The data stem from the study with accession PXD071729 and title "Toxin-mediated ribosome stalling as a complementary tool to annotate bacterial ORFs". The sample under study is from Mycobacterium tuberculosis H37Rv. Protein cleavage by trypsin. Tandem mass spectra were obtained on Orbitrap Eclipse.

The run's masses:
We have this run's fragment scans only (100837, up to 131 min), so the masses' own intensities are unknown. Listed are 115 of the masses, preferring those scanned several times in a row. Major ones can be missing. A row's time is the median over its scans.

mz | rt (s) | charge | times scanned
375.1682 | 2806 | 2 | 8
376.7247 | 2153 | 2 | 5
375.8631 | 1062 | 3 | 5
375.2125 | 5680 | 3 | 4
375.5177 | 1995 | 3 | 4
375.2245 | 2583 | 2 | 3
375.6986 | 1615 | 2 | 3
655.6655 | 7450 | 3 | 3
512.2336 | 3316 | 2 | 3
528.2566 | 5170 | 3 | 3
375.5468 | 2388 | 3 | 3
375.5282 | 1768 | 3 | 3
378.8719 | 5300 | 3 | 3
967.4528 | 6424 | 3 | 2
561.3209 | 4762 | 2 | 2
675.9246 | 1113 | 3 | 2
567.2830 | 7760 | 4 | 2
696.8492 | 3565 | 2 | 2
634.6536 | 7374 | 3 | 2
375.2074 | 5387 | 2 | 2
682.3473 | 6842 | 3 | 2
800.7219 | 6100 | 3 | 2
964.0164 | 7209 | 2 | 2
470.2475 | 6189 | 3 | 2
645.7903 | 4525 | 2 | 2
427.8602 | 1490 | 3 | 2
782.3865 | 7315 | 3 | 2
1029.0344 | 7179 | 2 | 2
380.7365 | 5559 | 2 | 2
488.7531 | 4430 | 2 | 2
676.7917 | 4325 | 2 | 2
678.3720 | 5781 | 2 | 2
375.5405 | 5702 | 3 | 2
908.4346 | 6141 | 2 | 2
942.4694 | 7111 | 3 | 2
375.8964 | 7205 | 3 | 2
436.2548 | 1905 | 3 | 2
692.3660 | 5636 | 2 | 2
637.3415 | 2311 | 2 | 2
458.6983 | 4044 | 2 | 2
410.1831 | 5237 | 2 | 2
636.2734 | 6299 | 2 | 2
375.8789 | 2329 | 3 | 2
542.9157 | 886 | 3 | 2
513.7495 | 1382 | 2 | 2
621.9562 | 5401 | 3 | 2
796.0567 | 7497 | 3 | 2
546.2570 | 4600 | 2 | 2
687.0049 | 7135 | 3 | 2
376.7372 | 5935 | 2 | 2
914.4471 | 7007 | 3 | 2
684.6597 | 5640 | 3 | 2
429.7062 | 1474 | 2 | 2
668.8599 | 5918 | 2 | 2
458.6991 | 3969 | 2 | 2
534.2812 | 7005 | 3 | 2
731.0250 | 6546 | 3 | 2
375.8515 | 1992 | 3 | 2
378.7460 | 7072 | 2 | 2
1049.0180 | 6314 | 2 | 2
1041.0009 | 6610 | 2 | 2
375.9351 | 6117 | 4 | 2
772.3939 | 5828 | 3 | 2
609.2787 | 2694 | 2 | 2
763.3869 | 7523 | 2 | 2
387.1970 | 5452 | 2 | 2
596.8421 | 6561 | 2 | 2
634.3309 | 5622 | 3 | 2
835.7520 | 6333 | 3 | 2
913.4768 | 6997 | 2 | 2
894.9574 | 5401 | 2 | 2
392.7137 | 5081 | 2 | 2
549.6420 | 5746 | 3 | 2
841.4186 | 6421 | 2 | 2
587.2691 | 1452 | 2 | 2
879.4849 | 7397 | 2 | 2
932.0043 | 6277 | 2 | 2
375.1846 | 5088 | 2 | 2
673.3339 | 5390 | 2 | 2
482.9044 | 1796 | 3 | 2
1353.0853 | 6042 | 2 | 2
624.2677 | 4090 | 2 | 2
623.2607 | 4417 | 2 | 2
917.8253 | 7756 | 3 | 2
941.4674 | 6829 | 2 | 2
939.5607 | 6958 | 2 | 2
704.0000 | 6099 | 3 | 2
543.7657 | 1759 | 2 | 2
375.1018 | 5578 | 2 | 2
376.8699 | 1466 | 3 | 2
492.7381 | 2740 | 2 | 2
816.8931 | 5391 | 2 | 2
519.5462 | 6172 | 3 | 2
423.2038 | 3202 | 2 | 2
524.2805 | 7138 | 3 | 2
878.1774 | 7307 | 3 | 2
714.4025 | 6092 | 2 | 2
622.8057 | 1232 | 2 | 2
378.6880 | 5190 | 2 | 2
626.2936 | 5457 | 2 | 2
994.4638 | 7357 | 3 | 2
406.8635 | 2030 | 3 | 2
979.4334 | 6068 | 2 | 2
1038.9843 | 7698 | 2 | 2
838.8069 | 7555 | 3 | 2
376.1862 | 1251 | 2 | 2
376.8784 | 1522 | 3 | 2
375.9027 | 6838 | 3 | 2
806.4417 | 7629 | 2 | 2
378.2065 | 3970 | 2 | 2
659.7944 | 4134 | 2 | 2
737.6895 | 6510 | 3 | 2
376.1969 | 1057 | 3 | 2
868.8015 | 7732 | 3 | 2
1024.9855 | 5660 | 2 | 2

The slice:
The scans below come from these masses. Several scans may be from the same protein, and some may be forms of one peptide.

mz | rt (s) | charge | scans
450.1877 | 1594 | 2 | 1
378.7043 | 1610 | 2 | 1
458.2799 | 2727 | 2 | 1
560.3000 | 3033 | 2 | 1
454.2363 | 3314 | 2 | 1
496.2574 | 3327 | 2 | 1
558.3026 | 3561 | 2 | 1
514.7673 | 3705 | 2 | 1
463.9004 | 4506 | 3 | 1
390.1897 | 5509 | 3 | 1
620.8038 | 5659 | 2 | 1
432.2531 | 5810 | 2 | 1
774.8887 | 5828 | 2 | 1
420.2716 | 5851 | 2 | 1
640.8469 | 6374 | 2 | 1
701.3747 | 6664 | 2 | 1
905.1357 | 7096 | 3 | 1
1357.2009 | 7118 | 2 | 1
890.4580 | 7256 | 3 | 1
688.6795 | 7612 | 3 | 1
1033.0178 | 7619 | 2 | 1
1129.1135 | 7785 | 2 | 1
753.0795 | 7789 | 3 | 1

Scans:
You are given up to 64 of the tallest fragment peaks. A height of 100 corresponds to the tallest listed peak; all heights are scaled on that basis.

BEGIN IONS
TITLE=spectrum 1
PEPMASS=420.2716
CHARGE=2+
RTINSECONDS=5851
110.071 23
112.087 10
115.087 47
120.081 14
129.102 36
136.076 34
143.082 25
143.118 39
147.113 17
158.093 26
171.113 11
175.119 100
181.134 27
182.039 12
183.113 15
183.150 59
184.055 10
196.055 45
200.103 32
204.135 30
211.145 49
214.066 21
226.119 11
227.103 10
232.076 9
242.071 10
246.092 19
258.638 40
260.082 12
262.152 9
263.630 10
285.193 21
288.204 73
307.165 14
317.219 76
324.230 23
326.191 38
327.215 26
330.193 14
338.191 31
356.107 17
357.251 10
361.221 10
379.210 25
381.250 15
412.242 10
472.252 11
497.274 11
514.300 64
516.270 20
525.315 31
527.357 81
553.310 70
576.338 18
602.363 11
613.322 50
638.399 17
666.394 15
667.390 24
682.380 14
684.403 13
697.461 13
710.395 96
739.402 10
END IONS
Shortlist:
1. AAGIPILGK [0.99]
Protein: Glutamyl-tRNA(Gln) amidotransferase subunit A (gatA, P9WQA1)
Annotation: 147.113: y_1, 204.135: y_2, 317.219: y_3, 527.357: y_5, 697.461: y_7, 143.082: b_2, 200.103: b_3, 129.102: y_1-H2O, 115.087: a_2

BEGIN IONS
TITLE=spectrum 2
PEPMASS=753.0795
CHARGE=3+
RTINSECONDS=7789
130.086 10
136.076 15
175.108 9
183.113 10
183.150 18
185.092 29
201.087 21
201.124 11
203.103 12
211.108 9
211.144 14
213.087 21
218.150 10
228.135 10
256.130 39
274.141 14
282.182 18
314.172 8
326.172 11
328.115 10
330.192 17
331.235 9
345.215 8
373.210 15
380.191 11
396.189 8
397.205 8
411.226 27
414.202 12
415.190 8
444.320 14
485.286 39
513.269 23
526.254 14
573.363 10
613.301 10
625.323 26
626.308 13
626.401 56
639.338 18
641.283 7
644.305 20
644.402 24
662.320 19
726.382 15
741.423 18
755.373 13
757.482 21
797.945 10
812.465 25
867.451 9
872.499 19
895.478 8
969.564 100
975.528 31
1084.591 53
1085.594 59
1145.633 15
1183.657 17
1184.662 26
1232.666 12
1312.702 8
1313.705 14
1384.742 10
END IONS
Shortlist:
1. VQEAGAGIVSLSGLYADPLGALR [0.90]
Protein: Transcriptional regulator Rv0485 (Rv0485, P9WKV1)
Annotation: 626.401: y_6, 741.423: y_7, 812.465: y_8, 975.528: y_9, 1145.633: y_11, 1232.666: y_12, 228.135: b_2, 613.301: b_7, 726.382: b_8, 211.108: b_2-NH3, 136.076: imm(Y)
Apparently also in the isolation window: TTAVMSAPLAEVDPDIAELLAK, charge 3, m/z 752.40; its peaks: 203.103: b_2, 218.150: y_2, 274.141: b_3, 331.235: y_3, 373.210: b_4, 444.320: y_4, 573.363: y_5, 644.402: y_6, 662.320: b_7, 757.482: y_7, 969.564: y_9, 1084.591: y_10, 1183.657: y_11, 1312.702: y_12

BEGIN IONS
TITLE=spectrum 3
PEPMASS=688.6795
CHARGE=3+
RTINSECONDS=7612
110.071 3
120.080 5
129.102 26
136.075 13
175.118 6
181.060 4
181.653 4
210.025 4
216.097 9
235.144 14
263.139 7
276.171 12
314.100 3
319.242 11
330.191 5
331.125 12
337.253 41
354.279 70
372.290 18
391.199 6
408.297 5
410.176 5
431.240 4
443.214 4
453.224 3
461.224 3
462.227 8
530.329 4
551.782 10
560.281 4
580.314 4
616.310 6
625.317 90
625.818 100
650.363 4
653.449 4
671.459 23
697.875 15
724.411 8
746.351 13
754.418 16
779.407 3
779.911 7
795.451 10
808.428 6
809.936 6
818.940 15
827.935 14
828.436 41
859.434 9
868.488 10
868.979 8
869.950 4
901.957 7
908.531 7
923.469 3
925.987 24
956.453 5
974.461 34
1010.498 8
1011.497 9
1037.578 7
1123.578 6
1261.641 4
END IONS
Shortlist:
1. YVM(ox)PPSLHLSDSAAASVFR [0.90]
Protein: Transcriptional regulator Rv0485 (Rv0485, P9WKV1)
Annotation: 175.118: y_1, 650.363: y_6, 808.428: y_8, 923.469: y_9, 462.227: y_9++, 1010.498: y_10, 1123.578: y_11, 779.407: y_15++, 827.935: y_16++, 263.139: b_2, 410.176: b_3, 453.224: y_9-H2O++, 818.940: y_16-H2O++, 235.144: a_2, 110.071: imm(H), 120.080: imm(F), 136.075: imm(Y), 1011.497: y_10 iso1
Apparently also in the isolation window: SQDVELGGDKELAGHILER, charge 3, m/z 689.35; its peaks: 216.097: b_2, 331.125: b_3, 530.329: y_4, 724.411: y_6, 795.451: y_7, 908.531: y_8, 1037.578: y_9

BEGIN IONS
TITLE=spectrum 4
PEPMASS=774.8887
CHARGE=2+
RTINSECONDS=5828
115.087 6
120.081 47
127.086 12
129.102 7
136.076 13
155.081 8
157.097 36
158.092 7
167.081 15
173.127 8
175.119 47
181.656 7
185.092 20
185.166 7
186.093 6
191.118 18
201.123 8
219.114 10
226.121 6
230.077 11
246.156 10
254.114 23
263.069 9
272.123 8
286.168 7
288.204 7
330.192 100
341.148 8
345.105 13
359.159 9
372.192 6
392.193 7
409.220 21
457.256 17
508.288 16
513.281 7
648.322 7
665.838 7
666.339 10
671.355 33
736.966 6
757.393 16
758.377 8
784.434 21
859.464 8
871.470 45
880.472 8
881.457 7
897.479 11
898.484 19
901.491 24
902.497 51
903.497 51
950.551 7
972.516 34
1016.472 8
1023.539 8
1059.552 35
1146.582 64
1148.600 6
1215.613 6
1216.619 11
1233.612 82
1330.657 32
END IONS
Shortlist:
1. FAPSSSTSLYVYAR [0.99]
Protein: Transcriptional regulator Rv0485 (Rv0485, P9WKV1)
Annotation: 175.119: y_1, 246.156: y_2, 409.220: y_3, 508.288: y_4, 671.355: y_5, 784.434: y_6, 871.470: y_7, 972.516: y_8, 1059.552: y_9, 1146.582: y_10, 1233.612: y_11, 1330.657: y_12, 665.838: y_12++, 219.114: b_2, 158.092: y_1-NH3, 392.193: y_3-NH3, 1215.613: y_11-H2O, 191.118: a_2, 157.097: int(PS-CO), 167.081: int(PS-H2O), 173.127: int(SL-CO), 185.092: int(PS), 201.123: int(SL), 254.114: int(PSS-H2O), 272.123: int(PSS), 359.159: int(PSSS), 120.081: imm(F), 136.076: imm(Y), 666.339: y_12++ iso1

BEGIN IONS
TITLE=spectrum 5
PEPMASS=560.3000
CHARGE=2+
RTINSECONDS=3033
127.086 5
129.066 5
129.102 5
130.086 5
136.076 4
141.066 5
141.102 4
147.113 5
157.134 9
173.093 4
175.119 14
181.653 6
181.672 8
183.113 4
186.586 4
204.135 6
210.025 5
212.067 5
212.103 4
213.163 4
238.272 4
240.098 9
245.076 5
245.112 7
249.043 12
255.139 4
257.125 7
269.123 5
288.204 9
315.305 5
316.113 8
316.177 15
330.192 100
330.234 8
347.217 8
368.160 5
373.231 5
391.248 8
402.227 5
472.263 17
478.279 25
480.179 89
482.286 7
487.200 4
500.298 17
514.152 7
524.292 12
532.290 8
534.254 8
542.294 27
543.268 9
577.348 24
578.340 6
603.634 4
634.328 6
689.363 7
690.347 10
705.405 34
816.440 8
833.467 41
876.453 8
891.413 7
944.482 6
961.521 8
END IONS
Shortlist:
1. ASQQQVW(kyn)LR [0.90]
Protein: Probable acyl-CoA thioesterase II TesB2 (TEII) (tesB2, I6X4S7)
Annotation: 175.119: y_1, 288.204: y_2, 478.279: y_3, 577.348: y_4, 705.405: y_5, 833.467: y_6, 961.521: y_7, 816.440: y_6-NH3, 141.066: b_2-H2O, 269.123: b_3-H2O

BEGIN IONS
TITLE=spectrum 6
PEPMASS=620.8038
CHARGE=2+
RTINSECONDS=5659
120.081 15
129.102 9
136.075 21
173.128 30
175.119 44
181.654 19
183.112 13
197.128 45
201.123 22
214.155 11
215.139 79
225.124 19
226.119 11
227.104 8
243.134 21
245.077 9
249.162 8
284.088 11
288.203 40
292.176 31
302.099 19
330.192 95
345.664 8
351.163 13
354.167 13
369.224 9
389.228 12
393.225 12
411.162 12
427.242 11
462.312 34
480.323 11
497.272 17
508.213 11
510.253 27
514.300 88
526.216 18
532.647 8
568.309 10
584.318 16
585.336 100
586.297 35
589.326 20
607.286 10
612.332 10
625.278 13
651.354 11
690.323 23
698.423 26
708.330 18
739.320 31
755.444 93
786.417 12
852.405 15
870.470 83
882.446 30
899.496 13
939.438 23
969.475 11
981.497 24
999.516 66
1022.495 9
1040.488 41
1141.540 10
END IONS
Shortlist:
1. VTTSLNDMGFR [0.99]
Protein: Histidinol-phosphate aminotransferase (hisC, P9WML7)
Annotation: 175.119: y_1, 510.253: y_4, 625.278: y_5, 739.320: y_6, 852.405: y_7, 939.438: y_8, 1040.488: y_9, 1141.540: y_10, 201.123: b_2, 183.112: b_2-H2O, 173.128: a_2, 120.081: imm(F)
Apparently also in the isolation window: HASDPVTIASPAQPGEAGR, charge 3, m/z 620.98; its peaks: 411.162: b_4, 508.213: b_5, 586.297: y_6, 607.286: b_6, 708.330: b_7, 882.446: y_9, 969.475: y_10

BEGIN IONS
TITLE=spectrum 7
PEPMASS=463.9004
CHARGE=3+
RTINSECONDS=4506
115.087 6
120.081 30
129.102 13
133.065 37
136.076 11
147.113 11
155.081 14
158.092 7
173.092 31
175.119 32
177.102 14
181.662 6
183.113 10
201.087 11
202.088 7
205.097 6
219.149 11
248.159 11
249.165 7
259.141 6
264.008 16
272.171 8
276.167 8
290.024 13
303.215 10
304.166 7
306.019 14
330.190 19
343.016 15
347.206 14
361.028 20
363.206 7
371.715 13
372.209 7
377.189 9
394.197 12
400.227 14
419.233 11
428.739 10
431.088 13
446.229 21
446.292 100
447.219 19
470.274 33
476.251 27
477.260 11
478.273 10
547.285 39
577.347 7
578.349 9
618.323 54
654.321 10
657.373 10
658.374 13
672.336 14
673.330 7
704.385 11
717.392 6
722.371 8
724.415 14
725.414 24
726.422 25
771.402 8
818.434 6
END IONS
Shortlist:
1. LNTNENPHPPTR [0.90]
Protein: Histidinol-phosphate aminotransferase (hisC, P9WML7)
Annotation: 175.119: y_1, 276.167: y_2, 470.274: y_4, 304.166: y_5++, 704.385: y_6, 818.434: y_7, 158.092: y_1-NH3, 259.141: y_2-NH3

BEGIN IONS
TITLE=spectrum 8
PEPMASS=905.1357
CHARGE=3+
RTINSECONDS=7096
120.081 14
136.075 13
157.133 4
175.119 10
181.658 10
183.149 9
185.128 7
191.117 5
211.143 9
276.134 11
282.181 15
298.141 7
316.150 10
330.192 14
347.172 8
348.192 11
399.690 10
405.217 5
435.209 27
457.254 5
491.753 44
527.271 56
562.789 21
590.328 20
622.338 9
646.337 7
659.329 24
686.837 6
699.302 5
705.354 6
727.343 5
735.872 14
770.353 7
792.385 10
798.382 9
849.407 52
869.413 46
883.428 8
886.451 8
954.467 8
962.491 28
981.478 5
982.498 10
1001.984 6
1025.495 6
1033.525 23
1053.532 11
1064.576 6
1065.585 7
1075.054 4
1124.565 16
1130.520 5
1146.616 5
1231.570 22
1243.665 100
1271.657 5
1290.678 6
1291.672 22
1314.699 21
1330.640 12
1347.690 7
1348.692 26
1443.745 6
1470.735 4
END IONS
Shortlist:
1. VPGGSGGGSAAALAAFQAPLAIGSDTGGSIR [0.90]
2. PVGGSGGGSAAALAAFQAPLAIGSDTGGSIR [0.05]
Two adjacent residues could be the other way round.
Protein: Glutamyl-tRNA(Gln) amidotransferase subunit A (gatA, P9WQA1)
Annotation (top candidate): 175.119: y_1, 590.328: y_6, 705.354: y_7, 792.385: y_8, 849.407: y_9, 962.491: y_10, 1033.525: y_11, 1146.616: y_12, 1243.665: y_13, 622.338: y_13++, 1314.699: y_14, 727.343: b_10, 798.382: b_11, 869.413: b_12, 982.498: b_13, 1053.532: b_14, 1124.565: b_15, 1470.735: b_18, 157.133: int(AL-CO), 183.149: int(PL-CO), 185.128: int(AL), 211.143: int(PL), 276.134: int(FQ), 282.181: int(APL), 347.172: int(AFQ), 120.081: imm(F)
Apparently also in the isolation window: LSDVAQVAM(ox)VQNLVTEDNLPSYHR, charge 3, m/z 905.79; its peaks: 316.150: b_3, 659.329: y_5, 886.451: y_7, 1130.520: y_9, 1231.570: y_10, 1330.640: y_11

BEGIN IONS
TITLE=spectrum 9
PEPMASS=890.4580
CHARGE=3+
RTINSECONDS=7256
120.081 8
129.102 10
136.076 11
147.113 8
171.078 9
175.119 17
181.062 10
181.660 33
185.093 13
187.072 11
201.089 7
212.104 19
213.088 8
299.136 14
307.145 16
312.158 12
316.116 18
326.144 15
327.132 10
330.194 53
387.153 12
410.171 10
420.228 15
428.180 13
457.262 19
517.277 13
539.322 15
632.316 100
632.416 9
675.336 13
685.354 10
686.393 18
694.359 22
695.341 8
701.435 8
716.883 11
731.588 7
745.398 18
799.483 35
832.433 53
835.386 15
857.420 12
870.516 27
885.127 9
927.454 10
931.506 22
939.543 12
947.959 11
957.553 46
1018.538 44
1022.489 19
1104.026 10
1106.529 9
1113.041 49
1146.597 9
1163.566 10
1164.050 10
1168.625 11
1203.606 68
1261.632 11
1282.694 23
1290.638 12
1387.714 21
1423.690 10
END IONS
Shortlist:
1. KPDVVFIASPNNPSGQSVSLPDLC(cam)K [0.99]
Protein: Histidinol-phosphate aminotransferase (hisC, P9WML7)
Annotation: 147.113: y_1, 307.145: y_2, 420.228: y_3, 632.316: y_5, 745.398: y_6, 832.433: y_7, 931.506: y_8, 1018.538: y_9, 1146.597: y_10, 1203.606: y_11, 1290.638: y_12, 1387.714: y_13, 694.359: y_13++, 539.322: b_5, 686.393: b_6, 799.483: b_7, 870.516: b_8, 957.553: b_9, 1168.625: b_11, 1282.694: b_12, 129.102: y_1-H2O, 685.354: y_13-H2O++, 927.454: y_18-NH3++, 939.543: b_9-H2O, 185.093: int(SP), 212.104: int(PN), 213.088: int(PD), 299.136: int(SPN), 312.158: int(PDV), 120.081: imm(F)

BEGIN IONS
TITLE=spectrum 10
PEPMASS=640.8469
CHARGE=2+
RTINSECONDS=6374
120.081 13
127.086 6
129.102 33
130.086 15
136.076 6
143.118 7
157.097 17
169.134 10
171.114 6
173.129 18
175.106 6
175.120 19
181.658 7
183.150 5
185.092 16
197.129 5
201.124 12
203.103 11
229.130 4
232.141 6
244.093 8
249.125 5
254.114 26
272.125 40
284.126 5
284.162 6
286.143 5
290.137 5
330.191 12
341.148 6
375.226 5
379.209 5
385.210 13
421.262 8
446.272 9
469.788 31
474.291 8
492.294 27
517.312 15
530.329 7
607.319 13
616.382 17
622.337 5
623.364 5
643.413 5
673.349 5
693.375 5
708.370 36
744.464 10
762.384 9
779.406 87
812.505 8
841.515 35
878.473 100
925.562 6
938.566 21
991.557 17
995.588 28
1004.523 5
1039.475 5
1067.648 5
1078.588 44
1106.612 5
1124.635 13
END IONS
Shortlist:
1. TTSIVATDLFGR [0.99]
Protein: Transcriptional regulator Rv0485 (Rv0485, P9WKV1)
Annotation: 175.120: y_1, 232.141: y_2, 379.209: y_3, 492.294: y_4, 607.319: y_5, 708.370: y_6, 779.406: y_7, 878.473: y_8, 991.557: y_9, 1078.588: y_10, 203.103: b_2, 290.137: b_3, 762.384: y_7-NH3, 185.092: b_2-H2O, 272.125: b_3-H2O, 385.210: b_4-H2O, 175.106: a_2, 143.118: int(VA-CO), 171.114: int(VA), 173.129: int(SI-CO), 201.124: int(SI), 120.081: imm(F)
Apparently also in the isolation window: GVEGPPTIELLR, charge 2, m/z 640.86; its peaks: 157.097: b_2, 286.143: b_3, 530.329: y_4, 643.413: y_5, 744.464: y_6, 841.515: y_7, 938.566: y_8, 995.588: y_9, 1106.612: b_11, 1124.635: y_10

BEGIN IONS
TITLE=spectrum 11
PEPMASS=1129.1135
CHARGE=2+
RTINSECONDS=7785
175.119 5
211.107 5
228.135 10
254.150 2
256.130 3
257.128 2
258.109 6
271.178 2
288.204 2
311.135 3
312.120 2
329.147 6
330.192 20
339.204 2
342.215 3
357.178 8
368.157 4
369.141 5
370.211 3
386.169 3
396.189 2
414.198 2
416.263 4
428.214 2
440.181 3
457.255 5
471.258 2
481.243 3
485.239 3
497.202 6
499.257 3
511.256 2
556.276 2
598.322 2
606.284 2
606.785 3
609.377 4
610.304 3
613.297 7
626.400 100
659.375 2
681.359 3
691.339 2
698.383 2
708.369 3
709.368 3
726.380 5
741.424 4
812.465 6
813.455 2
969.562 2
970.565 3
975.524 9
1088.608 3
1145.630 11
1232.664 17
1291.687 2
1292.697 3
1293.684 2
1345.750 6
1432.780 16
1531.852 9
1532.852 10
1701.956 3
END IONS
Same neutral mass as scan 2, in a different charge state and at about the same time. Recurring here: scan 2's b_7, b_8, y_6, y_7, y_8, y_9, y_11 and y_12.
Shortlist:
1. VQEAGAGIVSLSGLYADPLGALR [0.99]
Protein: Transcriptional regulator Rv0485 (Rv0485, P9WKV1)
Annotation: 175.119: y_1, 288.204: y_2, 416.263: y_4, 626.400: y_6, 741.424: y_7, 812.465: y_8, 975.524: y_9, 1088.608: y_10, 1145.630: y_11, 1232.664: y_12, 1345.750: y_13, 1432.780: y_14, 1531.852: y_15, 1701.956: y_17, 228.135: b_2, 357.178: b_3, 428.214: b_4, 485.239: b_5, 556.276: b_6, 613.297: b_7, 726.380: b_8, 271.178: y_2-NH3, 342.215: y_3-NH3, 609.377: y_6-NH3, 211.107: b_2-NH3, 708.369: b_8-H2O, 698.383: a_8, 258.109: int(QE), 311.135: int(QEA-H2O), 329.147: int(QEA), 339.204: int(PLGA), 386.169: int(QEAG), 1532.852: y_15 iso1

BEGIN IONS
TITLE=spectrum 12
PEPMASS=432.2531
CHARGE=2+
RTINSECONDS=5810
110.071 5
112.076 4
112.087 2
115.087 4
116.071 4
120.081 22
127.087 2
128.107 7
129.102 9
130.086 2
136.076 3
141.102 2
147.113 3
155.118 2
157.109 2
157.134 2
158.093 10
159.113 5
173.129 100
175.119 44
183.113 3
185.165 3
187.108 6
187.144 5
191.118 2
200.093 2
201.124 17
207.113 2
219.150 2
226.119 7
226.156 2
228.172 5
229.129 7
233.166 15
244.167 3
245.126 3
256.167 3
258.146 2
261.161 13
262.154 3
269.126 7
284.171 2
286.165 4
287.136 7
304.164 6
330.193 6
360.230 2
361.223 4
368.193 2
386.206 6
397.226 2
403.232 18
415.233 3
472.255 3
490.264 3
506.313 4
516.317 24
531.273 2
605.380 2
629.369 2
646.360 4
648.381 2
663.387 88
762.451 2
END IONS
Shortlist:
1. TVFLVER [0.99]
Protein: Probable acyl-CoA thioesterase II TesB2 (TEII) (tesB2, I6X4S7)
Annotation: 175.119: y_1, 304.164: y_2, 403.232: y_3, 516.317: y_4, 663.387: y_5, 762.451: y_6, 201.124: b_2, 157.109: y_1-H2O, 158.093: y_1-NH3, 287.136: y_2-NH3, 386.206: y_3-NH3, 646.360: y_5-NH3, 183.113: b_2-H2O, 173.129: a_2, 233.166: int(FL-CO), 261.161: int(FL), 360.230: int(VFL), 112.087: imm(R-NH3), 120.081: imm(F)

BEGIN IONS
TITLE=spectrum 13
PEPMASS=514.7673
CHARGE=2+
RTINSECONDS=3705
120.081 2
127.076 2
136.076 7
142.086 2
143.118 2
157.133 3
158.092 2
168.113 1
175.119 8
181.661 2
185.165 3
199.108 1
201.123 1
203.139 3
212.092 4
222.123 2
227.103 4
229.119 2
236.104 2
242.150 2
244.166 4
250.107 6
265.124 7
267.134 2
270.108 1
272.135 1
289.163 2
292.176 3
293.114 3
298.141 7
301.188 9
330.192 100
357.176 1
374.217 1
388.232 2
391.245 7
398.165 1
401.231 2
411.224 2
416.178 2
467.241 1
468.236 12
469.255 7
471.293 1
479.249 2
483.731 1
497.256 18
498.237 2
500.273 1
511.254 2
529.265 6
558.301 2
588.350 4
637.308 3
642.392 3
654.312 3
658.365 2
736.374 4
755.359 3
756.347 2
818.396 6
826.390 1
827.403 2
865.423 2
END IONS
Shortlist:
1. LQDTAPEALA [0.90]
Protein: Transcriptional regulator Rv0485 (Rv0485, P9WKV1)
Annotation: 203.139: y_2, 500.273: y_5, 242.150: b_2, 357.176: b_3, 529.265: b_5, 755.359: b_7, 826.390: b_8, 511.254: b_5-H2O

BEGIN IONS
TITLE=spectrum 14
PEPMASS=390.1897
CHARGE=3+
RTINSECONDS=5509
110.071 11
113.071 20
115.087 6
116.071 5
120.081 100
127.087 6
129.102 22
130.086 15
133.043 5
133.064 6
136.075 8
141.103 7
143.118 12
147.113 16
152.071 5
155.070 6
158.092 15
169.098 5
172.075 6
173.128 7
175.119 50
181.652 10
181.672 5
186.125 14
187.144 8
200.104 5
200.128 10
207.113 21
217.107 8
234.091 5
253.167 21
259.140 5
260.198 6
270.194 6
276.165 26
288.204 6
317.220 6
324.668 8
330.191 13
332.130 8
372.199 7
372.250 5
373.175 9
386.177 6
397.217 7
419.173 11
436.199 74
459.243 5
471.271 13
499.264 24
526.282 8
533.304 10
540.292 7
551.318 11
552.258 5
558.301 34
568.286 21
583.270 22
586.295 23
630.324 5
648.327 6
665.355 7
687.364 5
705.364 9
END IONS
Shortlist:
1. IRDGGSFC(cam)TR [0.99]
Protein: Probable acyl-CoA thioesterase II TesB2 (TEII) (tesB2, I6X4S7)
Annotation: 175.119: y_1, 276.165: y_2, 436.199: y_3, 583.270: y_4, 270.194: b_2, 499.264: b_5, 586.295: b_6, 158.092: y_1-NH3, 259.140: y_2-NH3, 419.173: y_3-NH3, 253.167: b_2-NH3, 127.087: b_2-NH3++, 568.286: b_6-H2O, 471.271: a_5, 558.301: a_6, 386.177: int(RDGG), 120.081: imm(F), 133.043: imm(C(cam))

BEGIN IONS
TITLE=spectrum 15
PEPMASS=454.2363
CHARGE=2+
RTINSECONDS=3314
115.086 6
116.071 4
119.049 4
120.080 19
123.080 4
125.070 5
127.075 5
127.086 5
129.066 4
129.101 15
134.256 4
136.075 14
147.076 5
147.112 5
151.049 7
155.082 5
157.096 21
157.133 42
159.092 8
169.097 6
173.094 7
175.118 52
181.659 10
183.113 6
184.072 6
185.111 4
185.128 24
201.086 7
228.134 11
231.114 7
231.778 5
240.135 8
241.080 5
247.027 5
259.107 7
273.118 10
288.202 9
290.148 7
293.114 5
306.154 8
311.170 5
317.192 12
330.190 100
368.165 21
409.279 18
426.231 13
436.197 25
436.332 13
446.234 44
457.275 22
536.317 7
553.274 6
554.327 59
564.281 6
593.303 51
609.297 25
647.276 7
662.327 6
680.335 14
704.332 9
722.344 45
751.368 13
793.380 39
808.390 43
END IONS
Shortlist:
1. VGAAYEAAR [0.99]
Protein: Glutamyl-tRNA(Gln) amidotransferase subunit A (gatA, P9WQA1)
Annotation: 175.118: y_1, 317.192: y_3, 446.234: y_4, 609.297: y_5, 680.335: y_6, 751.368: y_7, 808.390: y_8, 157.096: b_2, 228.134: b_3, 129.101: a_2, 136.075: imm(Y)

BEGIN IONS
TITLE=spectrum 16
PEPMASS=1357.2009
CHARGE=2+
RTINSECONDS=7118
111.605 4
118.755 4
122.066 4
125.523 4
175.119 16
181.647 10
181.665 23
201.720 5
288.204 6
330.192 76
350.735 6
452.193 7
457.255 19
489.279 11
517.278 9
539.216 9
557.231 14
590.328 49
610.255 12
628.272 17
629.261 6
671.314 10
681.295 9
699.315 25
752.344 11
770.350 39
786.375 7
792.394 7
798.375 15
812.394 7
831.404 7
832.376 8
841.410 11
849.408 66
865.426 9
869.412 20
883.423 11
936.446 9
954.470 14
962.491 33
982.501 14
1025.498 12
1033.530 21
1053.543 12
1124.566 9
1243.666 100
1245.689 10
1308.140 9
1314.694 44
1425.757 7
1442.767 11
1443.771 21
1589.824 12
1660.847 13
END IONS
Same neutral mass as scan 8, in a different charge state and at about the same time. Shared peaks include scan 8's y_1, y_6, y_8, y_9, y_10, y_11, y_13 and y_14.
Shortlist:
1. VPGGSGGGSAAALAAFQAPLAIGSDTGGSIR [0.99]
Protein: Glutamyl-tRNA(Gln) amidotransferase subunit A (gatA, P9WQA1)
Annotation: 175.119: y_1, 288.204: y_2, 489.279: y_5, 590.328: y_6, 792.394: y_8, 849.408: y_9, 962.491: y_10, 1033.530: y_11, 1243.666: y_13, 1314.694: y_14, 1442.767: y_15, 1589.824: y_16, 1660.847: y_17, 798.375: b_11, 869.412: b_12, 982.501: b_13, 1053.543: b_14, 1124.566: b_15, 831.404: y_9-H2O, 832.376: y_9-NH3, 1425.757: y_15-NH3

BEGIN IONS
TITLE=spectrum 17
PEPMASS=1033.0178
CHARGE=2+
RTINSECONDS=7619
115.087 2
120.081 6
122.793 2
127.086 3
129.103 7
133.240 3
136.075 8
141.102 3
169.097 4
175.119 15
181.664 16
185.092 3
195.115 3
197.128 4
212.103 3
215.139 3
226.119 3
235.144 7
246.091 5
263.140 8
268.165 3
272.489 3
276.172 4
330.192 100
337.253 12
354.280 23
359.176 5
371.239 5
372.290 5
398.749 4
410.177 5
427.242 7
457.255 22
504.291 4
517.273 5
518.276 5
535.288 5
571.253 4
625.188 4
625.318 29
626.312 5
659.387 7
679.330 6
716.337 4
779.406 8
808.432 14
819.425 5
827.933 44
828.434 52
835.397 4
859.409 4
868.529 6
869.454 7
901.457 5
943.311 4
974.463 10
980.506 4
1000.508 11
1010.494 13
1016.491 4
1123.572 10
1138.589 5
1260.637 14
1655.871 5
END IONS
Shortlist:
1. YVM(ox)PPSLHLSDSAAASVFR with an M+1 precursor [0.90]
Protein: Transcriptional regulator Rv0485 (Rv0485, P9WKV1)
Annotation: 175.119: y_1, 808.432: y_8, 1010.494: y_10, 1123.572: y_11, 1260.637: y_12, 779.406: y_15++, 827.933: y_16++, 901.457: y_17++, 263.140: b_2, 410.177: b_3, 819.425: y_16-NH3++, 869.454: y_17-CH4SO++, 235.144: a_2, 120.081: imm(F), 136.075: imm(Y), 828.434: y_16++ iso1

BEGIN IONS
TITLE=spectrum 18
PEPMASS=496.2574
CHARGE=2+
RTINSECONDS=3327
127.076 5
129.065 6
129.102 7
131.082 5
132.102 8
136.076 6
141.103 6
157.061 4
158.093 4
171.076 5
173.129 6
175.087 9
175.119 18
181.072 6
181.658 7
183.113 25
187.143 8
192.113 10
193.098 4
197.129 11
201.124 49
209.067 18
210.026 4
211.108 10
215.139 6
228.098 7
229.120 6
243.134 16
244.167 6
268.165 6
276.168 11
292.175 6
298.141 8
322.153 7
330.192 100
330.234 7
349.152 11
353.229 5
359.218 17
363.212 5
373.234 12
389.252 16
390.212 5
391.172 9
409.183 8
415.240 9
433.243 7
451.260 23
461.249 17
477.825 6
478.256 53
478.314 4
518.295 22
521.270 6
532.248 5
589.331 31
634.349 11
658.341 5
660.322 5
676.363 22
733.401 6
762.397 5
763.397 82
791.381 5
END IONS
Shortlist:
1. EVSSAEITR [0.99]
Protein: Glutamyl-tRNA(Gln) amidotransferase subunit A (gatA, P9WQA1)
Annotation: 175.119: y_1, 276.168: y_2, 389.252: y_3, 518.295: y_4, 589.331: y_5, 676.363: y_6, 763.397: y_7, 229.120: b_2, 158.093: y_1-NH3, 211.108: b_2-H2O, 298.141: b_3-H2O, 201.124: a_2

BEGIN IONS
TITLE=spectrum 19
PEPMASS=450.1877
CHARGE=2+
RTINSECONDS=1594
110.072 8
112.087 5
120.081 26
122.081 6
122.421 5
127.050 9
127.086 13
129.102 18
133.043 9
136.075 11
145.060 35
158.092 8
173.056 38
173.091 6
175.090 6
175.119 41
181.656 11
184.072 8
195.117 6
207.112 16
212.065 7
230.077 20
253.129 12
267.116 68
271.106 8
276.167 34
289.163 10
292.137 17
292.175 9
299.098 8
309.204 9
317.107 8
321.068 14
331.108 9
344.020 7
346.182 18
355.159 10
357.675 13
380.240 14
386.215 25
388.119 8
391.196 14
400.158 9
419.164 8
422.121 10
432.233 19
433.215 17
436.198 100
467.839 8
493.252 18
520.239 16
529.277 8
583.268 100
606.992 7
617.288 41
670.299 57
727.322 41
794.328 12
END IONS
Relative to scan 14, the neutral mass is about 269.19 Da lighter. Shared peaks include scan 14's y_1, y_2, y_3 and y_4. Moved by the same mass: that scan's b_5 to 230.077 (b_3 here), b_6 to 317.107 (b_4 here).
Shortlist:
1. DGGSFC(cam)TR [0.99]
Protein: Probable acyl-CoA thioesterase II TesB2 (TEII) (tesB2, I6X4S7)
Annotation: 175.119: y_1, 276.167: y_2, 436.198: y_3, 583.268: y_4, 292.137: y_4++, 670.299: y_5, 727.322: y_6, 173.056: b_2, 230.077: b_3, 317.107: b_4, 158.092: y_1-NH3, 355.159: y_6-H2O++, 212.065: b_3-H2O, 299.098: b_4-H2O, 145.060: a_2, 112.087: imm(R-NH3), 120.081: imm(F), 133.043: imm(C(cam))

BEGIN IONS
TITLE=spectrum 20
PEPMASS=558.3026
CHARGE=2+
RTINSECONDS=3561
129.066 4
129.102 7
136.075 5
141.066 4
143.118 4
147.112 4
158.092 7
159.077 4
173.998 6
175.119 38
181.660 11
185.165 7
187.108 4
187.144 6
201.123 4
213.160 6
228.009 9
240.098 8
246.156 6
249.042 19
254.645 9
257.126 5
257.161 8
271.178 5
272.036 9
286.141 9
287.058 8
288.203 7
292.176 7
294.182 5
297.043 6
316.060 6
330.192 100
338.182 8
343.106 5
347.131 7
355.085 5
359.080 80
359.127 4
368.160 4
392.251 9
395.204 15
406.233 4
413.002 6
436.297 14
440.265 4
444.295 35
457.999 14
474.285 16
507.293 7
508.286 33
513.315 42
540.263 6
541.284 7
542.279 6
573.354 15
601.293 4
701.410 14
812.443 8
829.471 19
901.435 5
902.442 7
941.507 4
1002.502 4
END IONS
Relative to scan 5, this peptide measures about 3.99 Da lighter. The peaks in common include that scan's y_1 and y_2. Shifted by that mass: scan 5's y_3 to 474.285, y_4 to 573.354, y_5 to 701.410, y_6 to 829.471.
Shortlist:
1. ASQQQVWLR [0.99]
Protein: Probable acyl-CoA thioesterase II TesB2 (TEII) (tesB2, I6X4S7)
Annotation: 175.119: y_1, 288.203: y_2, 474.285: y_3, 573.354: y_4, 701.410: y_5, 829.471: y_6, 159.077: b_2, 158.092: y_1-NH3, 271.178: y_2-NH3, 812.443: y_6-NH3, 141.066: b_2-H2O

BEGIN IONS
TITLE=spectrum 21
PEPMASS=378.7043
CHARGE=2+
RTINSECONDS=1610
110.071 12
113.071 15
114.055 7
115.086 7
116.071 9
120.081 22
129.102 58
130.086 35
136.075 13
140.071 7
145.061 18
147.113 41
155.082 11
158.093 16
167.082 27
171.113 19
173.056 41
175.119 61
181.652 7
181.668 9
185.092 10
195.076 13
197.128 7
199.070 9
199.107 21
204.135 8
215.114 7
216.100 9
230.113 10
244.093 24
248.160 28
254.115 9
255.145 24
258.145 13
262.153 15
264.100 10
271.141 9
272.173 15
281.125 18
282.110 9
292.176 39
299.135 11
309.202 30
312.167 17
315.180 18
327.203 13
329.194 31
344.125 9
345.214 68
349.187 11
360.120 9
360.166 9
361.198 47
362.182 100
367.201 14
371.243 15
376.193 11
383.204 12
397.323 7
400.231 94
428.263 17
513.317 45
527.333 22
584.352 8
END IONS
Shortlist:
1. DGAIAGPR [0.99]
Protein: DNA repair protein RadA (radA, P9WHJ9)
Annotation: 175.119: y_1, 272.173: y_2, 329.194: y_3, 400.231: y_4, 513.317: y_5, 584.352: y_6, 173.056: b_2, 244.093: b_3, 158.093: y_1-NH3, 255.145: y_2-NH3, 312.167: y_3-NH3, 383.204: y_4-NH3, 145.061: a_2, 216.100: a_3

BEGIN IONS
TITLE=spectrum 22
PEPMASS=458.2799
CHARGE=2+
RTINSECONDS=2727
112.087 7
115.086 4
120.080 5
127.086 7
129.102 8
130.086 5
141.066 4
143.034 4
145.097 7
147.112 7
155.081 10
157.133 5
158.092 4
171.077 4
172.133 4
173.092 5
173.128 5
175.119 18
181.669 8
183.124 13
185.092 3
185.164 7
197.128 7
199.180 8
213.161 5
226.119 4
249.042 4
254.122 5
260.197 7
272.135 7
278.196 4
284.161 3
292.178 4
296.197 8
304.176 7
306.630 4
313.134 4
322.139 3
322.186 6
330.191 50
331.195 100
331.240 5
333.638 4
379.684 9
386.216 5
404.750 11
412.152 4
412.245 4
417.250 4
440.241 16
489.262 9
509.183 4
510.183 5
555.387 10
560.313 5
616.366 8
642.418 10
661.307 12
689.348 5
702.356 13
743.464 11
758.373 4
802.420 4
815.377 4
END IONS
Shortlist:
1. ATTSPVVIK [0.90]
Protein: Low molecular weight protein antigen 6 cfp6 (cfp6, A0A0E8NJ55)
Annotation: 147.112: y_1, 260.197: y_2, 555.387: y_5, 278.196: y_5++, 642.418: y_6, 743.464: y_7, 173.092: b_2, 129.102: y_1-H2O, 130.086: y_1-NH3, 155.081: b_2-H2O, 145.097: a_2

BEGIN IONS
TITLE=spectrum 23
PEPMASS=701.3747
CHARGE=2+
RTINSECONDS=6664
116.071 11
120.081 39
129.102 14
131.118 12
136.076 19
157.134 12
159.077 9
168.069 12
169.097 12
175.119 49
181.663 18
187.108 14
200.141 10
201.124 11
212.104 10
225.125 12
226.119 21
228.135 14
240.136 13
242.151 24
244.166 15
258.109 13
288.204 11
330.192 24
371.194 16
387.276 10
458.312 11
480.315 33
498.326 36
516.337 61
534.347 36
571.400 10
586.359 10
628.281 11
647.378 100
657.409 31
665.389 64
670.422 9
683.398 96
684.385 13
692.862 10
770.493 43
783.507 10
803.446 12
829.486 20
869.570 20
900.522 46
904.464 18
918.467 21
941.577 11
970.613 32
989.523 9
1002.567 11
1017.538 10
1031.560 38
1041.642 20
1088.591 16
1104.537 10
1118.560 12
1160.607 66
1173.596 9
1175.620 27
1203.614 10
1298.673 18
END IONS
Shortlist:
1. LQEMAEELAVLR [0.99]
Protein: Probable heat shock protein transcriptional repressor HspR (MerR family) (hspR, O06302)
Annotation: 175.119: y_1, 288.204: y_2, 387.276: y_3, 458.312: y_4, 571.400: y_5, 829.486: y_7, 900.522: y_8, 1031.560: y_9, 1160.607: y_10, 242.151: b_2, 371.194: b_3, 225.125: b_2-NH3, 692.862: precursor-NH3++

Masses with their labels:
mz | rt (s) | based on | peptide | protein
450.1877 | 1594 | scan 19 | DGGSFC(cam)TR | tesB2
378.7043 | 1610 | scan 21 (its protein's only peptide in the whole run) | DGAIAGPR | radA (rests on one peptide)
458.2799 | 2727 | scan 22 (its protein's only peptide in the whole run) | ATTSPVVIK | cfp6 (rests on one peptide)
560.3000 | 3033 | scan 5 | ASQQQVW(kyn)LR | tesB2
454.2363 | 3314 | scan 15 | VGAAYEAAR | gatA
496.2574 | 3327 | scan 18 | EVSSAEITR | gatA
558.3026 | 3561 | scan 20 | ASQQQVWLR | tesB2
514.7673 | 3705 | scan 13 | LQDTAPEALA | Rv0485
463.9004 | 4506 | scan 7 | LNTNENPHPPTR | hisC
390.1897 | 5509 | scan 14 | IRDGGSFC(cam)TR | tesB2
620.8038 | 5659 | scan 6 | VTTSLNDMGFR | hisC
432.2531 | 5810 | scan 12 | TVFLVER | tesB2
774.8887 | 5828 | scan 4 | FAPSSSTSLYVYAR | Rv0485
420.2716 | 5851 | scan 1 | AAGIPILGK | gatA
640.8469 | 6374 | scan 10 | TTSIVATDLFGR | Rv0485
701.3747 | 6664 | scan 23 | LQEMAEELAVLR | hspR
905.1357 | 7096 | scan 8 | VPGGSGGGSAAALAAFQAPLAIGSDTGGSIR | gatA
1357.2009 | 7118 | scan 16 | VPGGSGGGSAAALAAFQAPLAIGSDTGGSIR | gatA
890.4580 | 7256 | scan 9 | KPDVVFIASPNNPSGQSVSLPDLC(cam)K | hisC
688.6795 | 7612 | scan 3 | YVM(ox)PPSLHLSDSAAASVFR | Rv0485
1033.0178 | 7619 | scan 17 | YVM(ox)PPSLHLSDSAAASVFR with an M+1 precursor | Rv0485
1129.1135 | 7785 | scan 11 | VQEAGAGIVSLSGLYADPLGALR | Rv0485
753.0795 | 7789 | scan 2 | VQEAGAGIVSLSGLYADPLGALR | Rv0485

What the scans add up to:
- Scans 1, 8, 15, 16 and 18: 4 peptides of Glutamyl-tRNA(Gln) amidotransferase subunit A (gatA, P9WQA1). These scans cover residues 20-28, 115-123, 152-182 and 479-487 of its 494 residues.
- Scans 2, 3, 4, 10, 11, 13 and 17: 5 peptides of Transcriptional regulator Rv0485 (Rv0485, P9WKV1). These scans cover residues 26-44, 118-129, 229-242, 398-420 and 429-438 of its 438 residues.
- Scans 5, 12, 14, 19 and 20: 4 peptides of Probable acyl-CoA thioesterase II TesB2 (TEII) (tesB2, I6X4S7). These scans cover residues 72-88 and 165-173 of its 281 residues.
- Scans 6, 7 and 9: 3 peptides of Histidinol-phosphate aminotransferase (hisC, P9WML7). These scans cover residues 36-47, 165-189 and 295-305 of its 380 residues.